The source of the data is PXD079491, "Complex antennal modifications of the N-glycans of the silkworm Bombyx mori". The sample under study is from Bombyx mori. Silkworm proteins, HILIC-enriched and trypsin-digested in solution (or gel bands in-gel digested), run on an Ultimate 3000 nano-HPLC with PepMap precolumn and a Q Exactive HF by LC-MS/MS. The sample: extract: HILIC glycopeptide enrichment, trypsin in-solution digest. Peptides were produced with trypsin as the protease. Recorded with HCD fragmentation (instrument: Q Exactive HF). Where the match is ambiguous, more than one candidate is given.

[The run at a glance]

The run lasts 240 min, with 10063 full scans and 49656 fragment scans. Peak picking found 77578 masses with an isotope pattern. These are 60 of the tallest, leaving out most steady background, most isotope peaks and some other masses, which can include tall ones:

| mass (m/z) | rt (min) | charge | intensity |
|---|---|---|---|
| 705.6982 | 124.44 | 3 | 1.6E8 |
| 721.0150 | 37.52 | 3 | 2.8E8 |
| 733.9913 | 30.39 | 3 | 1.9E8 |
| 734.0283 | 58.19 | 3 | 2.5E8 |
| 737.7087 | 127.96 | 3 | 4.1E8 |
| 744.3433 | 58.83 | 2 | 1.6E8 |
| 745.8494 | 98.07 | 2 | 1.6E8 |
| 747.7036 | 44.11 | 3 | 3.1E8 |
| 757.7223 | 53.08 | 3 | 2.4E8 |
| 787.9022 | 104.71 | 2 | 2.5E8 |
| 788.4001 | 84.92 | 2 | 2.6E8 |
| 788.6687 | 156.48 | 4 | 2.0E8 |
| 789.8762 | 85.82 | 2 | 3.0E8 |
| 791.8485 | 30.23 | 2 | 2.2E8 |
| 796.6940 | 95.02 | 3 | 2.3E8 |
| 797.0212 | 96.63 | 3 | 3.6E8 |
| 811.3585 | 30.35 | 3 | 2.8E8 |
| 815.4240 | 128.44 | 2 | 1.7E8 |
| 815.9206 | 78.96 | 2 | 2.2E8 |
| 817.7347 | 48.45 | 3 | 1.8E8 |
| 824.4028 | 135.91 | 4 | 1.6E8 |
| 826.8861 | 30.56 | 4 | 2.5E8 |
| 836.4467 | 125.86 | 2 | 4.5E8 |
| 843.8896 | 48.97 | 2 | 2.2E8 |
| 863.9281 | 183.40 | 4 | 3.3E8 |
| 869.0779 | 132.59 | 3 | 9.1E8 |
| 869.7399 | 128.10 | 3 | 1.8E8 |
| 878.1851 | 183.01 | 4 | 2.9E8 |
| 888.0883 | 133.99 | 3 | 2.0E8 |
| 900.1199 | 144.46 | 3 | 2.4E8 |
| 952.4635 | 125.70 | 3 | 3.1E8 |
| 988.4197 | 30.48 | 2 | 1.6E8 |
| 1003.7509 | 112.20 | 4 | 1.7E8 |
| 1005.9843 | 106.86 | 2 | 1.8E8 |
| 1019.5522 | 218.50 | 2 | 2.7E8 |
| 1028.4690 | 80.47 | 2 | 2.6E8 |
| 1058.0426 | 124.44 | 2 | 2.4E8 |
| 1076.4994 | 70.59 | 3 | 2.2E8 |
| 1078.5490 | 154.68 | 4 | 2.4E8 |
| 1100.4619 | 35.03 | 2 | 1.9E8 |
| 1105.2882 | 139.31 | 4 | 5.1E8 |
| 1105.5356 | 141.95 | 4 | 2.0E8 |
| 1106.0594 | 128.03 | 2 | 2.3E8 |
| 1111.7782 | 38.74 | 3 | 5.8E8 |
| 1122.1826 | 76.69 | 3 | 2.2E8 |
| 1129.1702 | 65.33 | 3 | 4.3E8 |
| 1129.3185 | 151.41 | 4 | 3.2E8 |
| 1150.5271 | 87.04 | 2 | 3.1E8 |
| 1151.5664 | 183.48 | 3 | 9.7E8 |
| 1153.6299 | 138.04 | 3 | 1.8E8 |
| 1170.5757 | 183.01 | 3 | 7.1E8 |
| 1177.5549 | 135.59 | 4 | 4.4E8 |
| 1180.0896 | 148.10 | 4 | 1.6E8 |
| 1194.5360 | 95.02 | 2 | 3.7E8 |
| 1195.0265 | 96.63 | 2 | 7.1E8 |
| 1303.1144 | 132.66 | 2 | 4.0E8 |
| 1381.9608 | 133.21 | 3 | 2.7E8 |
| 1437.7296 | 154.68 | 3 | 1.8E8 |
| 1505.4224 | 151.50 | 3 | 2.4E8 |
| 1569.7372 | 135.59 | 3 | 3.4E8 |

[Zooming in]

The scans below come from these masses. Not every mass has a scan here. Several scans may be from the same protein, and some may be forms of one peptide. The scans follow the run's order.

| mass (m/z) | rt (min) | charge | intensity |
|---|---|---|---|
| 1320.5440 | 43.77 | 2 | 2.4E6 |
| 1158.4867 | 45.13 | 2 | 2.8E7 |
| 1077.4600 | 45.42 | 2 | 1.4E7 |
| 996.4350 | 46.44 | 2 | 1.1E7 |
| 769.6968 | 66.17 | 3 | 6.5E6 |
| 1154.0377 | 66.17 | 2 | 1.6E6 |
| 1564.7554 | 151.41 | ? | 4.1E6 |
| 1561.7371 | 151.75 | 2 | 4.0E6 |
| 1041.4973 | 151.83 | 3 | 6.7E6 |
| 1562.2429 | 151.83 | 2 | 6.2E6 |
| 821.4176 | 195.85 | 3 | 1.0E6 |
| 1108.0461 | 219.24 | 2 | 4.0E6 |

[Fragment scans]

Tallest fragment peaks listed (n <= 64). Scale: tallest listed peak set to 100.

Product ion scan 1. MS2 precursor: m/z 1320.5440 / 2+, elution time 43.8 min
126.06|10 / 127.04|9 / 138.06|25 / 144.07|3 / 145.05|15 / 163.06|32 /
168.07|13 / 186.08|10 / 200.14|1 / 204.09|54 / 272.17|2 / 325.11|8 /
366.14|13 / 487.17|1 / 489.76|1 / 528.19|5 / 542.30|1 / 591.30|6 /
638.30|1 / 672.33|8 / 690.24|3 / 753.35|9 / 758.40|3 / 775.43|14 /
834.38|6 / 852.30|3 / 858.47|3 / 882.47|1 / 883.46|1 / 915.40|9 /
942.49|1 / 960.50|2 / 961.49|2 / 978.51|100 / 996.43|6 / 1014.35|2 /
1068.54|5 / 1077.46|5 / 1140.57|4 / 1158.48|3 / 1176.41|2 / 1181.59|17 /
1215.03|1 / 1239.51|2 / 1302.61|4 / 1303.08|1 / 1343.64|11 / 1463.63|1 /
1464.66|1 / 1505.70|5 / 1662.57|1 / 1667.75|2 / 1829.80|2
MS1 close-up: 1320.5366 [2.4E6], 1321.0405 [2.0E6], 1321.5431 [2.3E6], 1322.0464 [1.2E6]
Likeliest peptide: unassigned

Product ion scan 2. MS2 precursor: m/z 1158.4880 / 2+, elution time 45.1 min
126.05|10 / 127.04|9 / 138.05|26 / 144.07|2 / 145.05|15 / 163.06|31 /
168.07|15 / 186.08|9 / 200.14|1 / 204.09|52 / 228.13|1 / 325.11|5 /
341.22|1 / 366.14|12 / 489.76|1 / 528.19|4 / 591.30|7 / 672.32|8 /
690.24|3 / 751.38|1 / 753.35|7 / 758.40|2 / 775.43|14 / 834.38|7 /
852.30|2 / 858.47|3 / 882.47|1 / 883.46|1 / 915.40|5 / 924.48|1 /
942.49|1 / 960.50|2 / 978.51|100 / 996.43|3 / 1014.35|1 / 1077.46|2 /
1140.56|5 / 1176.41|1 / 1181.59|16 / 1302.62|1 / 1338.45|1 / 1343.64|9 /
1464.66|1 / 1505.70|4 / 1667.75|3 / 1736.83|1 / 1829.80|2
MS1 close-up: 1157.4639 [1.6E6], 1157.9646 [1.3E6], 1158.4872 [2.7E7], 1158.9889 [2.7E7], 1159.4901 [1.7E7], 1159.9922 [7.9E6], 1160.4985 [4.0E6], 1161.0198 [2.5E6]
Likeliest peptide: NLLN[+1540.5285]SSK, probability 0.90
Protein: Hypoxia up-regulated protein 1 (101746297, A0A1L6UW57)
Fragment annotation: oxonium HexNAc fragment (138.05) | oxonium HexNAc fragment (144.07) | oxonium HexNAc-2H2O (168.07) | oxonium HexNAc-H2O (186.08) | a2 (200.14) | oxonium HexNAc (204.09) | b2 (228.13) | b3 (341.22) | oxonium HexHexNAc (366.14) | Y1^2 (489.76) | oxonium Hex2HexNAc (528.19) | Y2^2 (591.30) | Y3^2 (672.32) | Y4^2 (753.35) | Y0 (775.43) | Y5^2 (834.38) | Y1 (978.51) | Y2 (1181.59) | Y3 (1343.64) | Y4 (1505.70) | Y5 (1667.75)

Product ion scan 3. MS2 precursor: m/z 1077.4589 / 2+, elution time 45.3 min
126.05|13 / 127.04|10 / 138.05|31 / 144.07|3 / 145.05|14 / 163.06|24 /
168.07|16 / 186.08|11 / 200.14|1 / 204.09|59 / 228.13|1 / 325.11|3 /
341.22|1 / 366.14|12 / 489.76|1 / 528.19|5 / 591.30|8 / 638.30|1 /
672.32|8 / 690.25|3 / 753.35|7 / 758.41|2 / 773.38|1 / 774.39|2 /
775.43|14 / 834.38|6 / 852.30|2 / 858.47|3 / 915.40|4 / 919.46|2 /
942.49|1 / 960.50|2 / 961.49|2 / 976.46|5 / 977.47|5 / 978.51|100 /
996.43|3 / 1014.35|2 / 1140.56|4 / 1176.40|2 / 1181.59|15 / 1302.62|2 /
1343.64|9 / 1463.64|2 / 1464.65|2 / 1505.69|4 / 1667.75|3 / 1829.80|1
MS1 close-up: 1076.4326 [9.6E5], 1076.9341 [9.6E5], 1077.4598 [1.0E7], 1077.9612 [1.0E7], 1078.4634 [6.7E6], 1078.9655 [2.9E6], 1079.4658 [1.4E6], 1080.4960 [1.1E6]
Likeliest peptide: NLLN[+1378.4757]SSK, probability 0.90
Protein: Hypoxia up-regulated protein 1 (101746297, A0A1L6UW57)
Fragment annotation: oxonium HexNAc fragment (138.05) | oxonium HexNAc fragment (144.07) | oxonium HexNAc-2H2O (168.07) | oxonium HexNAc-H2O (186.08) | a2 (200.14) | oxonium HexNAc (204.09) | b2 (228.13) | b3 (341.22) | oxonium HexHexNAc (366.14) | Y1^2 (489.76) | oxonium Hex2HexNAc (528.19) | Y2^2 (591.30) | Y3^2 (672.32) | Y4^2 (753.35) | Y0 (775.43) | Y5^2 (834.38) | Y1 (978.51) | Y2 (1181.59) | Y3 (1343.64) | Y4 (1505.69) | Y5 (1667.75)

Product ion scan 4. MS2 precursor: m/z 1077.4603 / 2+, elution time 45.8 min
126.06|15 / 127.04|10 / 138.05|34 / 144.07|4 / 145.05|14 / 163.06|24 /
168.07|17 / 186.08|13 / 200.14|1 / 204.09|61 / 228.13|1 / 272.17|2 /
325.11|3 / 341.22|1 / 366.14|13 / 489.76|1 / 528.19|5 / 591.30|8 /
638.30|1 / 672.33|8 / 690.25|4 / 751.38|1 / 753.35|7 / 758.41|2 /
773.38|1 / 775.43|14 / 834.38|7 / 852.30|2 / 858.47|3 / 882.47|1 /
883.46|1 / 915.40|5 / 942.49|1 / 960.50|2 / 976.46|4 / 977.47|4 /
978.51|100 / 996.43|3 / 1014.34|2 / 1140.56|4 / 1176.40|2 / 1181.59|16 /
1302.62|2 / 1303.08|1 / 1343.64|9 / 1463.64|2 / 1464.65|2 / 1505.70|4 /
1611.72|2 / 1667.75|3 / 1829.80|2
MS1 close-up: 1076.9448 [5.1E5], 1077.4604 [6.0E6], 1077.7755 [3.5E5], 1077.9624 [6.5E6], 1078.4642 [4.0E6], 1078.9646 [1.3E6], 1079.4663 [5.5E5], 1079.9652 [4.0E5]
Likeliest peptide: NLLN[+1378.4757]SSK, probability 0.90
Protein: Hypoxia up-regulated protein 1 (101746297, A0A1L6UW57)
Fragment annotation: oxonium HexNAc fragment (138.05) | oxonium HexNAc fragment (144.07) | oxonium HexNAc-2H2O (168.07) | oxonium HexNAc-H2O (186.08) | a2 (200.14) | oxonium HexNAc (204.09) | b2 (228.13) | b3 (341.22) | oxonium HexHexNAc (366.14) | Y1^2 (489.76) | oxonium Hex2HexNAc (528.19) | Y2^2 (591.30) | Y3^2 (672.33) | Y4^2 (753.35) | Y0 (775.43) | Y5^2 (834.38) | Y1 (978.51) | Y2 (1181.59) | Y3 (1343.64) | Y4 (1505.70) | Y5 (1667.75)

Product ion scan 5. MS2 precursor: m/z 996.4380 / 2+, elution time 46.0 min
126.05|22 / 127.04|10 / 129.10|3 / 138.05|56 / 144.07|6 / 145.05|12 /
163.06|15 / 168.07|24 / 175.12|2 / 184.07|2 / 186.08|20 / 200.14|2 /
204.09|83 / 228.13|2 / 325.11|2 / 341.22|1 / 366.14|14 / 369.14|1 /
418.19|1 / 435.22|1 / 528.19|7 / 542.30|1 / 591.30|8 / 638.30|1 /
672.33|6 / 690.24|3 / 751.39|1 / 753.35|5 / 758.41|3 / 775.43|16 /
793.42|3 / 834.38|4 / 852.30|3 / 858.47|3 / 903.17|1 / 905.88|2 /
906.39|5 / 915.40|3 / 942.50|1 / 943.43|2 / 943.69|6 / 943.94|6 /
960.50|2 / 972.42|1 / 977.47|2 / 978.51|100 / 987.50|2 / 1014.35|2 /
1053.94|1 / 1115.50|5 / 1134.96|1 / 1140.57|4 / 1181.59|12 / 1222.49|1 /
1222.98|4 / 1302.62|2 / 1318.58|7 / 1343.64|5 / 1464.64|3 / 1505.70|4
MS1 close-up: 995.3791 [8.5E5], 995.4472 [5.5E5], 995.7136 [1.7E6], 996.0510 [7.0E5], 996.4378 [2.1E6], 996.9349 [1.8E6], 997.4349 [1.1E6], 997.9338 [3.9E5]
Likeliest peptide: NLLNSSK carrying about 1216 Da of N-glycan of unsettled composition, probability 0.90
Protein: Hypoxia up-regulated protein 1 (101746297, A0A1L6UW57)
Fragment annotation: y1-H2O (129.10) | oxonium HexNAc fragment (138.05) | oxonium HexNAc fragment (144.07) | oxonium HexNAc-2H2O (168.07) | oxonium HexNAc-H2O (186.08) | a2 (200.14) | oxonium HexNAc (204.09) | b2 (228.13) | b3 (341.22) | oxonium HexHexNAc (366.14) | y4-NH3 (418.19) | y4 (435.22) | oxonium Hex2HexNAc (528.19) | b5 (542.30) | Y2^2 (591.30) | Y3^2 (672.33) | Y4^2 (753.35) | Y0 (775.43) | Y5^2 (834.38) | Y1 (978.51) | Y2 (1181.59) | Y3 (1343.64) | Y4 (1505.70)

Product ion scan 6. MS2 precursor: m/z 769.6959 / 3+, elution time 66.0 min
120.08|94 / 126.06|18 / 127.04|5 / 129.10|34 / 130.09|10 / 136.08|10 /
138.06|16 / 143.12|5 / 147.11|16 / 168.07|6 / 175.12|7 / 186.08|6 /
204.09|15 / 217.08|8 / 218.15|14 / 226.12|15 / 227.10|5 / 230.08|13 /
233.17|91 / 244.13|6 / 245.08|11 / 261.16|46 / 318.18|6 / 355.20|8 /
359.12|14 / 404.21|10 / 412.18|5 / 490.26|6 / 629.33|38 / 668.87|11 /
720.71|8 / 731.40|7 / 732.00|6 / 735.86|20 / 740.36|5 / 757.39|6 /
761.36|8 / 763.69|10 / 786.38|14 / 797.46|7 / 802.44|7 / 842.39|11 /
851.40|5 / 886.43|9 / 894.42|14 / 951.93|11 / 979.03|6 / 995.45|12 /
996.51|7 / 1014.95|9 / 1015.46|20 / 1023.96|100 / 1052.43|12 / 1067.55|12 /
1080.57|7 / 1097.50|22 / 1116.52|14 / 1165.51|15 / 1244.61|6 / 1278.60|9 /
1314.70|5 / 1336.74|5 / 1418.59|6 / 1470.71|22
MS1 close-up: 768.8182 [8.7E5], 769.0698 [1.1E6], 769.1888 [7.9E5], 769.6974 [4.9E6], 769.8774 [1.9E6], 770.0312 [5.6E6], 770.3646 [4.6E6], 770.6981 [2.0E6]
Likeliest peptide: LFGSDSETPEKTEEQPQGEAK, probability 0.99
Protein: Hypoxia up-regulated protein 1 (101746297, A0A1L6UW57)
Fragment annotation: imm(F) (120.08) | y1-H2O (129.10) | y1-NH3 (130.09) | y1 (147.11) | int SE (217.08) | y2 (218.15) | int QP (226.12) | int PE (227.10) | a2 (233.17) | b2 (261.16) | b3 (318.18) | int PEK (355.20) | y4 (404.21) | int PQGE (412.18) | y6 (629.33) | y20^3 (732.00) | y13^2 (735.86) | y7-NH3 (740.36) | y7 (757.39) | precursor-H2O^3 (763.69) | y14^2 (786.38) | y15-NH3^2 (842.39) | y8 (886.43) | y16^2 (894.42) | y17^2 (951.93) | y18^2 (995.45) | y19-H2O^2 (1014.95) | y19-H2O^2 13C (1015.46) | y19^2 (1023.96) | y20^2 (1097.50) | y10 (1116.52) | y11 (1244.61) | y13 (1470.71)

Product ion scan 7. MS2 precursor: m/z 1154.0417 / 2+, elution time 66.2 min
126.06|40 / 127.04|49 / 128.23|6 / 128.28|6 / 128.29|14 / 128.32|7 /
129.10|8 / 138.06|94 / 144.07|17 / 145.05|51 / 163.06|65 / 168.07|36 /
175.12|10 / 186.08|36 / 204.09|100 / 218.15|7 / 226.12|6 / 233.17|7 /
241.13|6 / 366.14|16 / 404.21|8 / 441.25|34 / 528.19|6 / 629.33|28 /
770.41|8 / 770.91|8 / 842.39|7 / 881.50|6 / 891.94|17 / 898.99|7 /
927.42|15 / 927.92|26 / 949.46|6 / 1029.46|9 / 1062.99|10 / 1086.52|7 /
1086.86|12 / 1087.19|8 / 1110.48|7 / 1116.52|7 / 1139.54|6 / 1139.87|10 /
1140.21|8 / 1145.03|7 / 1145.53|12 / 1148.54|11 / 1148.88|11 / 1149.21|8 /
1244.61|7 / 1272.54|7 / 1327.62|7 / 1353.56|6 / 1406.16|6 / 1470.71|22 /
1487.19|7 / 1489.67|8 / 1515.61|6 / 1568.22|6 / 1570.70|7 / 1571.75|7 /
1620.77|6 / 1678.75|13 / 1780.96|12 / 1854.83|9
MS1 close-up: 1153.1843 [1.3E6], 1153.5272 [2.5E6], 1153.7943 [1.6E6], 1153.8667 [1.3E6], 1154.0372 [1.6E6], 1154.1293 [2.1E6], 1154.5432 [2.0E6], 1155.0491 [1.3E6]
The same neutral mass as scan 6, in a different charge state and at about the same time. Recurring here: that scan's y2, y4, y6, y10, y11 and y13.
Likeliest peptide: LFGSDSETPEKTEEQPQGEAK, probability 0.90
Protein: Hypoxia up-regulated protein 1 (101746297, A0A1L6UW57)
Fragment annotation: y1-H2O (129.10) | y2 (218.15) | a2 (233.17) | y4 (404.21) | y6 (629.33) | y15-NH3^2 (842.39) | y10 (1116.52) | precursor-H2O^2 (1145.03) | precursor-H2O^2 13C (1145.53) | y11 (1244.61) | y13 (1470.71) | y14 (1571.75) | b15 (1678.75)

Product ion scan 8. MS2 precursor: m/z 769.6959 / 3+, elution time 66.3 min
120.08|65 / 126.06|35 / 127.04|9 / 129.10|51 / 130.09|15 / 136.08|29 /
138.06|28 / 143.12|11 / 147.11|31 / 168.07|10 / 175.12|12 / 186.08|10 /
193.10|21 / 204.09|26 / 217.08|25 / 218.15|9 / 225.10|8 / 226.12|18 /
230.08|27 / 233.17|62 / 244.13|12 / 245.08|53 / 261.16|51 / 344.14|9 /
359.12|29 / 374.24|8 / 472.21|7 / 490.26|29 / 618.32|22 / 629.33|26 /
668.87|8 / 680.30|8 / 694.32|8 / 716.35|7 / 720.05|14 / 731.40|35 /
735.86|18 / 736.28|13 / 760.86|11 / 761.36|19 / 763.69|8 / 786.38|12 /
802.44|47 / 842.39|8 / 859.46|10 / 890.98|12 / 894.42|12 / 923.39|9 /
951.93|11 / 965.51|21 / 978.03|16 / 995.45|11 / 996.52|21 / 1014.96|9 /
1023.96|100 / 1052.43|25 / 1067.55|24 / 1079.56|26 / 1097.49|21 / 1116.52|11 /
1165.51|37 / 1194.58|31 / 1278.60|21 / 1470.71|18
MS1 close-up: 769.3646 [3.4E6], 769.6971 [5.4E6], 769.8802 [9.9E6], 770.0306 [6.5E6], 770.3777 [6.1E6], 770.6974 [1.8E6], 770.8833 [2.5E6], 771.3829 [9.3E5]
Same precursor as scan 6 and at about the same time. The peaks in common include scan 6's y13, y13^2, y14^2, y16^2, y17^2, y18^2, y19^2 and y20^2.
Likeliest peptide: LFGSDSETPEKTEEQPQGEAK, probability 0.99
Protein: Hypoxia up-regulated protein 1 (101746297, A0A1L6UW57)
Fragment annotation: imm(F) (120.08) | y1-H2O (129.10) | y1-NH3 (130.09) | y1 (147.11) | y2 (218.15) | a2 (233.17) | b2 (261.16) | y6 (629.33) | y13^2 (735.86) | precursor-H2O^3 (763.69) | y14^2 (786.38) | y15-NH3^2 (842.39) | y16^2 (894.42) | y17^2 (951.93) | y18^2 (995.45) | y19-H2O^2 (1014.96) | y19^2 (1023.96) | y20^2 (1097.49) | y10 (1116.52) | y13 (1470.71)

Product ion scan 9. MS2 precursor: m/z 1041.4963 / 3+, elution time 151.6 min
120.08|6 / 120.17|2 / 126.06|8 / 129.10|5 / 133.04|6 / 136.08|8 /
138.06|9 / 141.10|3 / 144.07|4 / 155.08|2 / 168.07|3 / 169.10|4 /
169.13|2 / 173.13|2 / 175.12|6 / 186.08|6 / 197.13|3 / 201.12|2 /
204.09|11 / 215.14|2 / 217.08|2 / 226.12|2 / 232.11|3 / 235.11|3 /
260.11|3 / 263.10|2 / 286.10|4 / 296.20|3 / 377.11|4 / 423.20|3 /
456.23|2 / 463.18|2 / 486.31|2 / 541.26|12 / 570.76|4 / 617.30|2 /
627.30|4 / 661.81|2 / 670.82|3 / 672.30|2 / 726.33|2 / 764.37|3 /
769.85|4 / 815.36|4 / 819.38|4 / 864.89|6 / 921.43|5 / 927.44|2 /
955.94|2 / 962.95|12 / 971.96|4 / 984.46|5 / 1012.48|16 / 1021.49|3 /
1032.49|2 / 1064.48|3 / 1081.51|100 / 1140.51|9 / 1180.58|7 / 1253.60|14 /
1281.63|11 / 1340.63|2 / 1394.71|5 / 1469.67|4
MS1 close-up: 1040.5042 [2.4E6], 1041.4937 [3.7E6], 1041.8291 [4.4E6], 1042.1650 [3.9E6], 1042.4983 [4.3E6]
Likeliest peptide: DFAEINHGQQISEC[+57.0215]VITVPGYFNQAER, probability 0.99
Protein: Hypoxia up-regulated protein 1 (101746297, A0A1L6UW57)
Fragment annotation: imm(F) (120.08) | imm(C(cam)) (133.04) | imm(Y) (136.08) | int PG (155.08) | int VP-CO (169.13) | int IS-CO (173.13) | y1 (175.12) | int VP (197.13) | int IS (201.12) | int IT (215.14) | int SE (217.08) | int C[+57.0215]V-CO (232.11) | a2 (235.11) | int C[+57.0215]V (260.11) | b2 (263.10) | int SEC[+57.0215] (377.11) | b4 (463.18) | y9^2 (541.26) | b10^2 (570.76) | y5 (617.30) | b11^2 (627.30) | b12-H2O^2 (661.81) | b12^2 (670.82) | b6-H2O (672.30) | b13-H2O^2 (726.33) | y6 (764.37) | b14^2 (815.36) | b15^2 (864.89) | b16^2 (921.43) | y7 (927.44) | b17-H2O^2 (962.95) | b17^2 (971.96) | y8 (984.46) | b18-H2O^2 (1012.48) | b18^2 (1021.49) | y9-NH3 (1064.48) | y9 (1081.51) | b10 (1140.51) | y10 (1180.58) | b11 (1253.60) | y11 (1281.63) | b12 (1340.63) | y12 (1394.71) | b13 (1469.67)

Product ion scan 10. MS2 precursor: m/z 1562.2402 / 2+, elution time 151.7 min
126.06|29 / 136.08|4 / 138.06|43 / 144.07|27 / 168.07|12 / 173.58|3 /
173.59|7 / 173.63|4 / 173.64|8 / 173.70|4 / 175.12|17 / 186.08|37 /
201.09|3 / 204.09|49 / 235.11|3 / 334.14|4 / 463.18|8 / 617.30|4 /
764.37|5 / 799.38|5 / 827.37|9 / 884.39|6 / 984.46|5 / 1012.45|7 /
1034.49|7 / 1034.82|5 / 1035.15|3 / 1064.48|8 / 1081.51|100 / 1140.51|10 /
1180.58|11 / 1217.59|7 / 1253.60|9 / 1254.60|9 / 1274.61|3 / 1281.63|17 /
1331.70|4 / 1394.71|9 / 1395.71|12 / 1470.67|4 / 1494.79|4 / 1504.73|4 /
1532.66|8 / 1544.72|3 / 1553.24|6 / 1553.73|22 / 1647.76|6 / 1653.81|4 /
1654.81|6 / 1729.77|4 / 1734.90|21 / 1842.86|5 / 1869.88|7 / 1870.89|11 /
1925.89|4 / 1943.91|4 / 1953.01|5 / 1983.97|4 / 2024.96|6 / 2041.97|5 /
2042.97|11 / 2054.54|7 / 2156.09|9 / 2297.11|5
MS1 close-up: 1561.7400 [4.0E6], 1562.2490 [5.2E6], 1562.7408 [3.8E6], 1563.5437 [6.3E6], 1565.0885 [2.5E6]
Against scan 9, the neutral mass is about 1.00 Da heavier. The peaks in common include that scan's y1, y5, y6, y8, y9, y10, y11 and y12.
Likeliest peptide: DFAEINHGQQ[+0.9840]ISEC[+57.0215]VITVPGYFNQAER, probability 0.85
Protein: Hypoxia up-regulated protein 1 (101746297, A0A1L6UW57)
Fragment annotation: imm(Y) (136.08) | y1 (175.12) | int AE (201.09) | a2 (235.11) | b3 (334.14) | b4 (463.18) | y5 (617.30) | y6 (764.37) | a7 (799.38) | b7 (827.37) | b8 (884.39) | y8 (984.46) | b9 (1012.45) | y9-NH3 (1064.48) | y9 (1081.51) | y10 (1180.58) | y21^2 (1217.59) | y22^2 (1274.61) | y11 (1281.63) | y12 (1394.71) | y12 13C (1395.71) | y26^2 (1504.73) | precursor-H2O^2 (1553.24) | precursor-NH3^2 (1553.73) | y14 (1653.81) | y14 13C (1654.81) | y16 (1869.88) | y16 13C (1870.89) | b17-H2O (1925.89) | b18-H2O (2024.96) | b18 (2042.97) | y20 (2297.11)

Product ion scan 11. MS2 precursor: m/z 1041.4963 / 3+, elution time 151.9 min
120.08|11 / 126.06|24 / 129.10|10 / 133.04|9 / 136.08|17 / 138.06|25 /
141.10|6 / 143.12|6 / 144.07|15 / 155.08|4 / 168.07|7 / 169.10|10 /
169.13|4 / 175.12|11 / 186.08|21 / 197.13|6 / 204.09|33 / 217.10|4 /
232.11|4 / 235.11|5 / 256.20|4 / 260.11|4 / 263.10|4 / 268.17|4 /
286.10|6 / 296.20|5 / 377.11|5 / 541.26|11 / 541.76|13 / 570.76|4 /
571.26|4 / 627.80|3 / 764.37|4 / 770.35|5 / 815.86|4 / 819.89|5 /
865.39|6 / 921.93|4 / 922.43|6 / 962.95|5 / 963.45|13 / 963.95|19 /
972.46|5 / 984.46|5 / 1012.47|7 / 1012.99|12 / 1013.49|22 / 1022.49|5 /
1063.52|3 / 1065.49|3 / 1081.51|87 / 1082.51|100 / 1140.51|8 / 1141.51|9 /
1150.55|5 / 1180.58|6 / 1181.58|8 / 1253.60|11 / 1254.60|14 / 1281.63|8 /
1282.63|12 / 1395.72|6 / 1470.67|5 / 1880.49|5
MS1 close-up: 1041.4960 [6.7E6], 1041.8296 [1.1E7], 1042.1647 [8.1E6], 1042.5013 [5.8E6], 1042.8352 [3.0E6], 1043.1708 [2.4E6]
The same precursor as scan 9 and at about the same time. The peaks in common include scan 9's b11, y1, y6, y8, y9, y9^2, y10 and y11.
Likeliest peptide: DFAEINHGQQISEC[+57.0215]VITVPGYFNQAER, probability 0.90
Protein: Hypoxia up-regulated protein 1 (101746297, A0A1L6UW57)
Fragment annotation: imm(F) (120.08) | imm(C(cam)) (133.04) | imm(Y) (136.08) | y1 (175.12) | a2 (235.11) | b2 (263.10) | int SEC[+57.0215] (377.11) | y9^2 (541.26) | y9^2 13C (541.76) | b10^2 (570.76) | b10^2 13C (571.26) | y6 (764.37) | b17-H2O^2 (962.95) | b17-NH3^2 (963.45) | b17-NH3^2 13C (963.95) | y8 (984.46) | b18-NH3^2 (1012.99) | b18-NH3^2 13C (1013.49) | y9 (1081.51) | y9 13C (1082.51) | b10 (1140.51) | b10 13C (1141.51) | y10 (1180.58) | y10 13C (1181.58) | b11 (1253.60) | b11 13C (1254.60) | y11 (1281.63) | y11 13C (1282.63)

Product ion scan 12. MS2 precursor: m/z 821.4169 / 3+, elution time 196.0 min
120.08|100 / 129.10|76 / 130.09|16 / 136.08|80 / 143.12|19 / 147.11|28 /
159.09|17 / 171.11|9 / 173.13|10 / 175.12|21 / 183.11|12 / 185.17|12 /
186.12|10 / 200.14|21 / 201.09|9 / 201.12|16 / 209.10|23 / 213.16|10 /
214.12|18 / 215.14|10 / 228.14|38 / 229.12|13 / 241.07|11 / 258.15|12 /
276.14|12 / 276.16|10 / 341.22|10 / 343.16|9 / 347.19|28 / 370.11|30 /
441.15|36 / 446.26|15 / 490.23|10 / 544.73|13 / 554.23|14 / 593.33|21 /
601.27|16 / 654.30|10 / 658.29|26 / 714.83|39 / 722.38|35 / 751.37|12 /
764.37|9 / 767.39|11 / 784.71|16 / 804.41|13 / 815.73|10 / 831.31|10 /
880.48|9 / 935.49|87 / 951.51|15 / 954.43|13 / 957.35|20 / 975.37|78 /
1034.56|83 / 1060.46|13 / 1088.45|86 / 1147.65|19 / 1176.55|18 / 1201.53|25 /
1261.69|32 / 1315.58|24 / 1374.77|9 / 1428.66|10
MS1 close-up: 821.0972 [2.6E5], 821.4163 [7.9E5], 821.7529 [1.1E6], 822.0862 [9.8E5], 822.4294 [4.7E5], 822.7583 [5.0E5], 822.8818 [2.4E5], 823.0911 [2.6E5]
Likeliest peptide: AHFNMDDSGILNLVNVEFVAEK, probability 0.99
Protein: Hypoxia up-regulated protein 1 (101746297, A0A1L6UW57)
Fragment annotation: imm(F) (120.08) | y1-H2O (129.10) | y1-NH3 (130.09) | int GI-CO (143.12) | y1 (147.11) | int GI (171.11) | int LV-CO (185.17) | int VN-CO (186.12) | int LN-CO (200.14) | int AE (201.09) | int VE-CO (201.12) | b2 (209.10) | int LV (213.16) | int VN (214.12) | int LN (228.14) | int VE (229.12) | y2-H2O (258.15) | y2 (276.16) | int ILN (341.22) | int NVE (343.16) | y3 (347.19) | y4 (446.26) | int NVEF (490.23) | b10^2 (544.73) | y5 (593.33) | b12^2 (658.29) | b13^2 (714.83) | y6 (722.38) | b14^2 (764.37) | y7-NH3 (804.41) | precursor-NH3^3 (815.73) | b7 (831.31) | y8 (935.49) | b9-H2O (957.35) | b9 (975.37) | y9 (1034.56) | a10 (1060.46) | b10 (1088.45) | y10 (1147.65) | b11 (1201.53) | y11 (1261.69) | b12 (1315.58) | y12 (1374.77) | b13 (1428.66)

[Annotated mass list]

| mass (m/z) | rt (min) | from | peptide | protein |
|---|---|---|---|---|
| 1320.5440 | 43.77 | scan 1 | unknown | - |
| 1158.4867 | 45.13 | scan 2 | NLLN[+1540.5285]SSK | Hypoxia up-regulated protein 1 (A0A1L6UW57) |
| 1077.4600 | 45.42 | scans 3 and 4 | NLLN[+1378.4757]SSK | Hypoxia up-regulated protein 1 (A0A1L6UW57) |
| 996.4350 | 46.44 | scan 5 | NLLNSSK with an N-glycan of about 1216 Da, composition not settled | Hypoxia up-regulated protein 1 (A0A1L6UW57) |
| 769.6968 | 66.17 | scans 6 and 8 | LFGSDSETPEKTEEQPQGEAK | Hypoxia up-regulated protein 1 (A0A1L6UW57) |
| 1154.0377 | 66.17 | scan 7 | LFGSDSETPEKTEEQPQGEAK | Hypoxia up-regulated protein 1 (A0A1L6UW57) |
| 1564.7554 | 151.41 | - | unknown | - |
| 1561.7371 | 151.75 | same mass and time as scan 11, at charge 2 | DFAEINHGQQISEC[+57.0215]VITVPGYFNQAER | Hypoxia up-regulated protein 1 (A0A1L6UW57) |
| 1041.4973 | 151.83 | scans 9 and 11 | DFAEINHGQQISEC[+57.0215]VITVPGYFNQAER | Hypoxia up-regulated protein 1 (A0A1L6UW57) |
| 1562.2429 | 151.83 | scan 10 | DFAEINHGQQ[+0.9840]ISEC[+57.0215]VITVPGYFNQAER | Hypoxia up-regulated protein 1 (A0A1L6UW57) |
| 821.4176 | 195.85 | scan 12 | AHFNMDDSGILNLVNVEFVAEK | Hypoxia up-regulated protein 1 (A0A1L6UW57) |
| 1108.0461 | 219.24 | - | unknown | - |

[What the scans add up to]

- Scans 2, 3, 4, 5, 6, 7, 8, 9, 10, 11 and 12: 4 peptides of Hypoxia up-regulated protein 1 (101746297, A0A1L6UW57). These scans cover residues 152-178, 528-549, 571-591 and 753-759 of its 914 residues.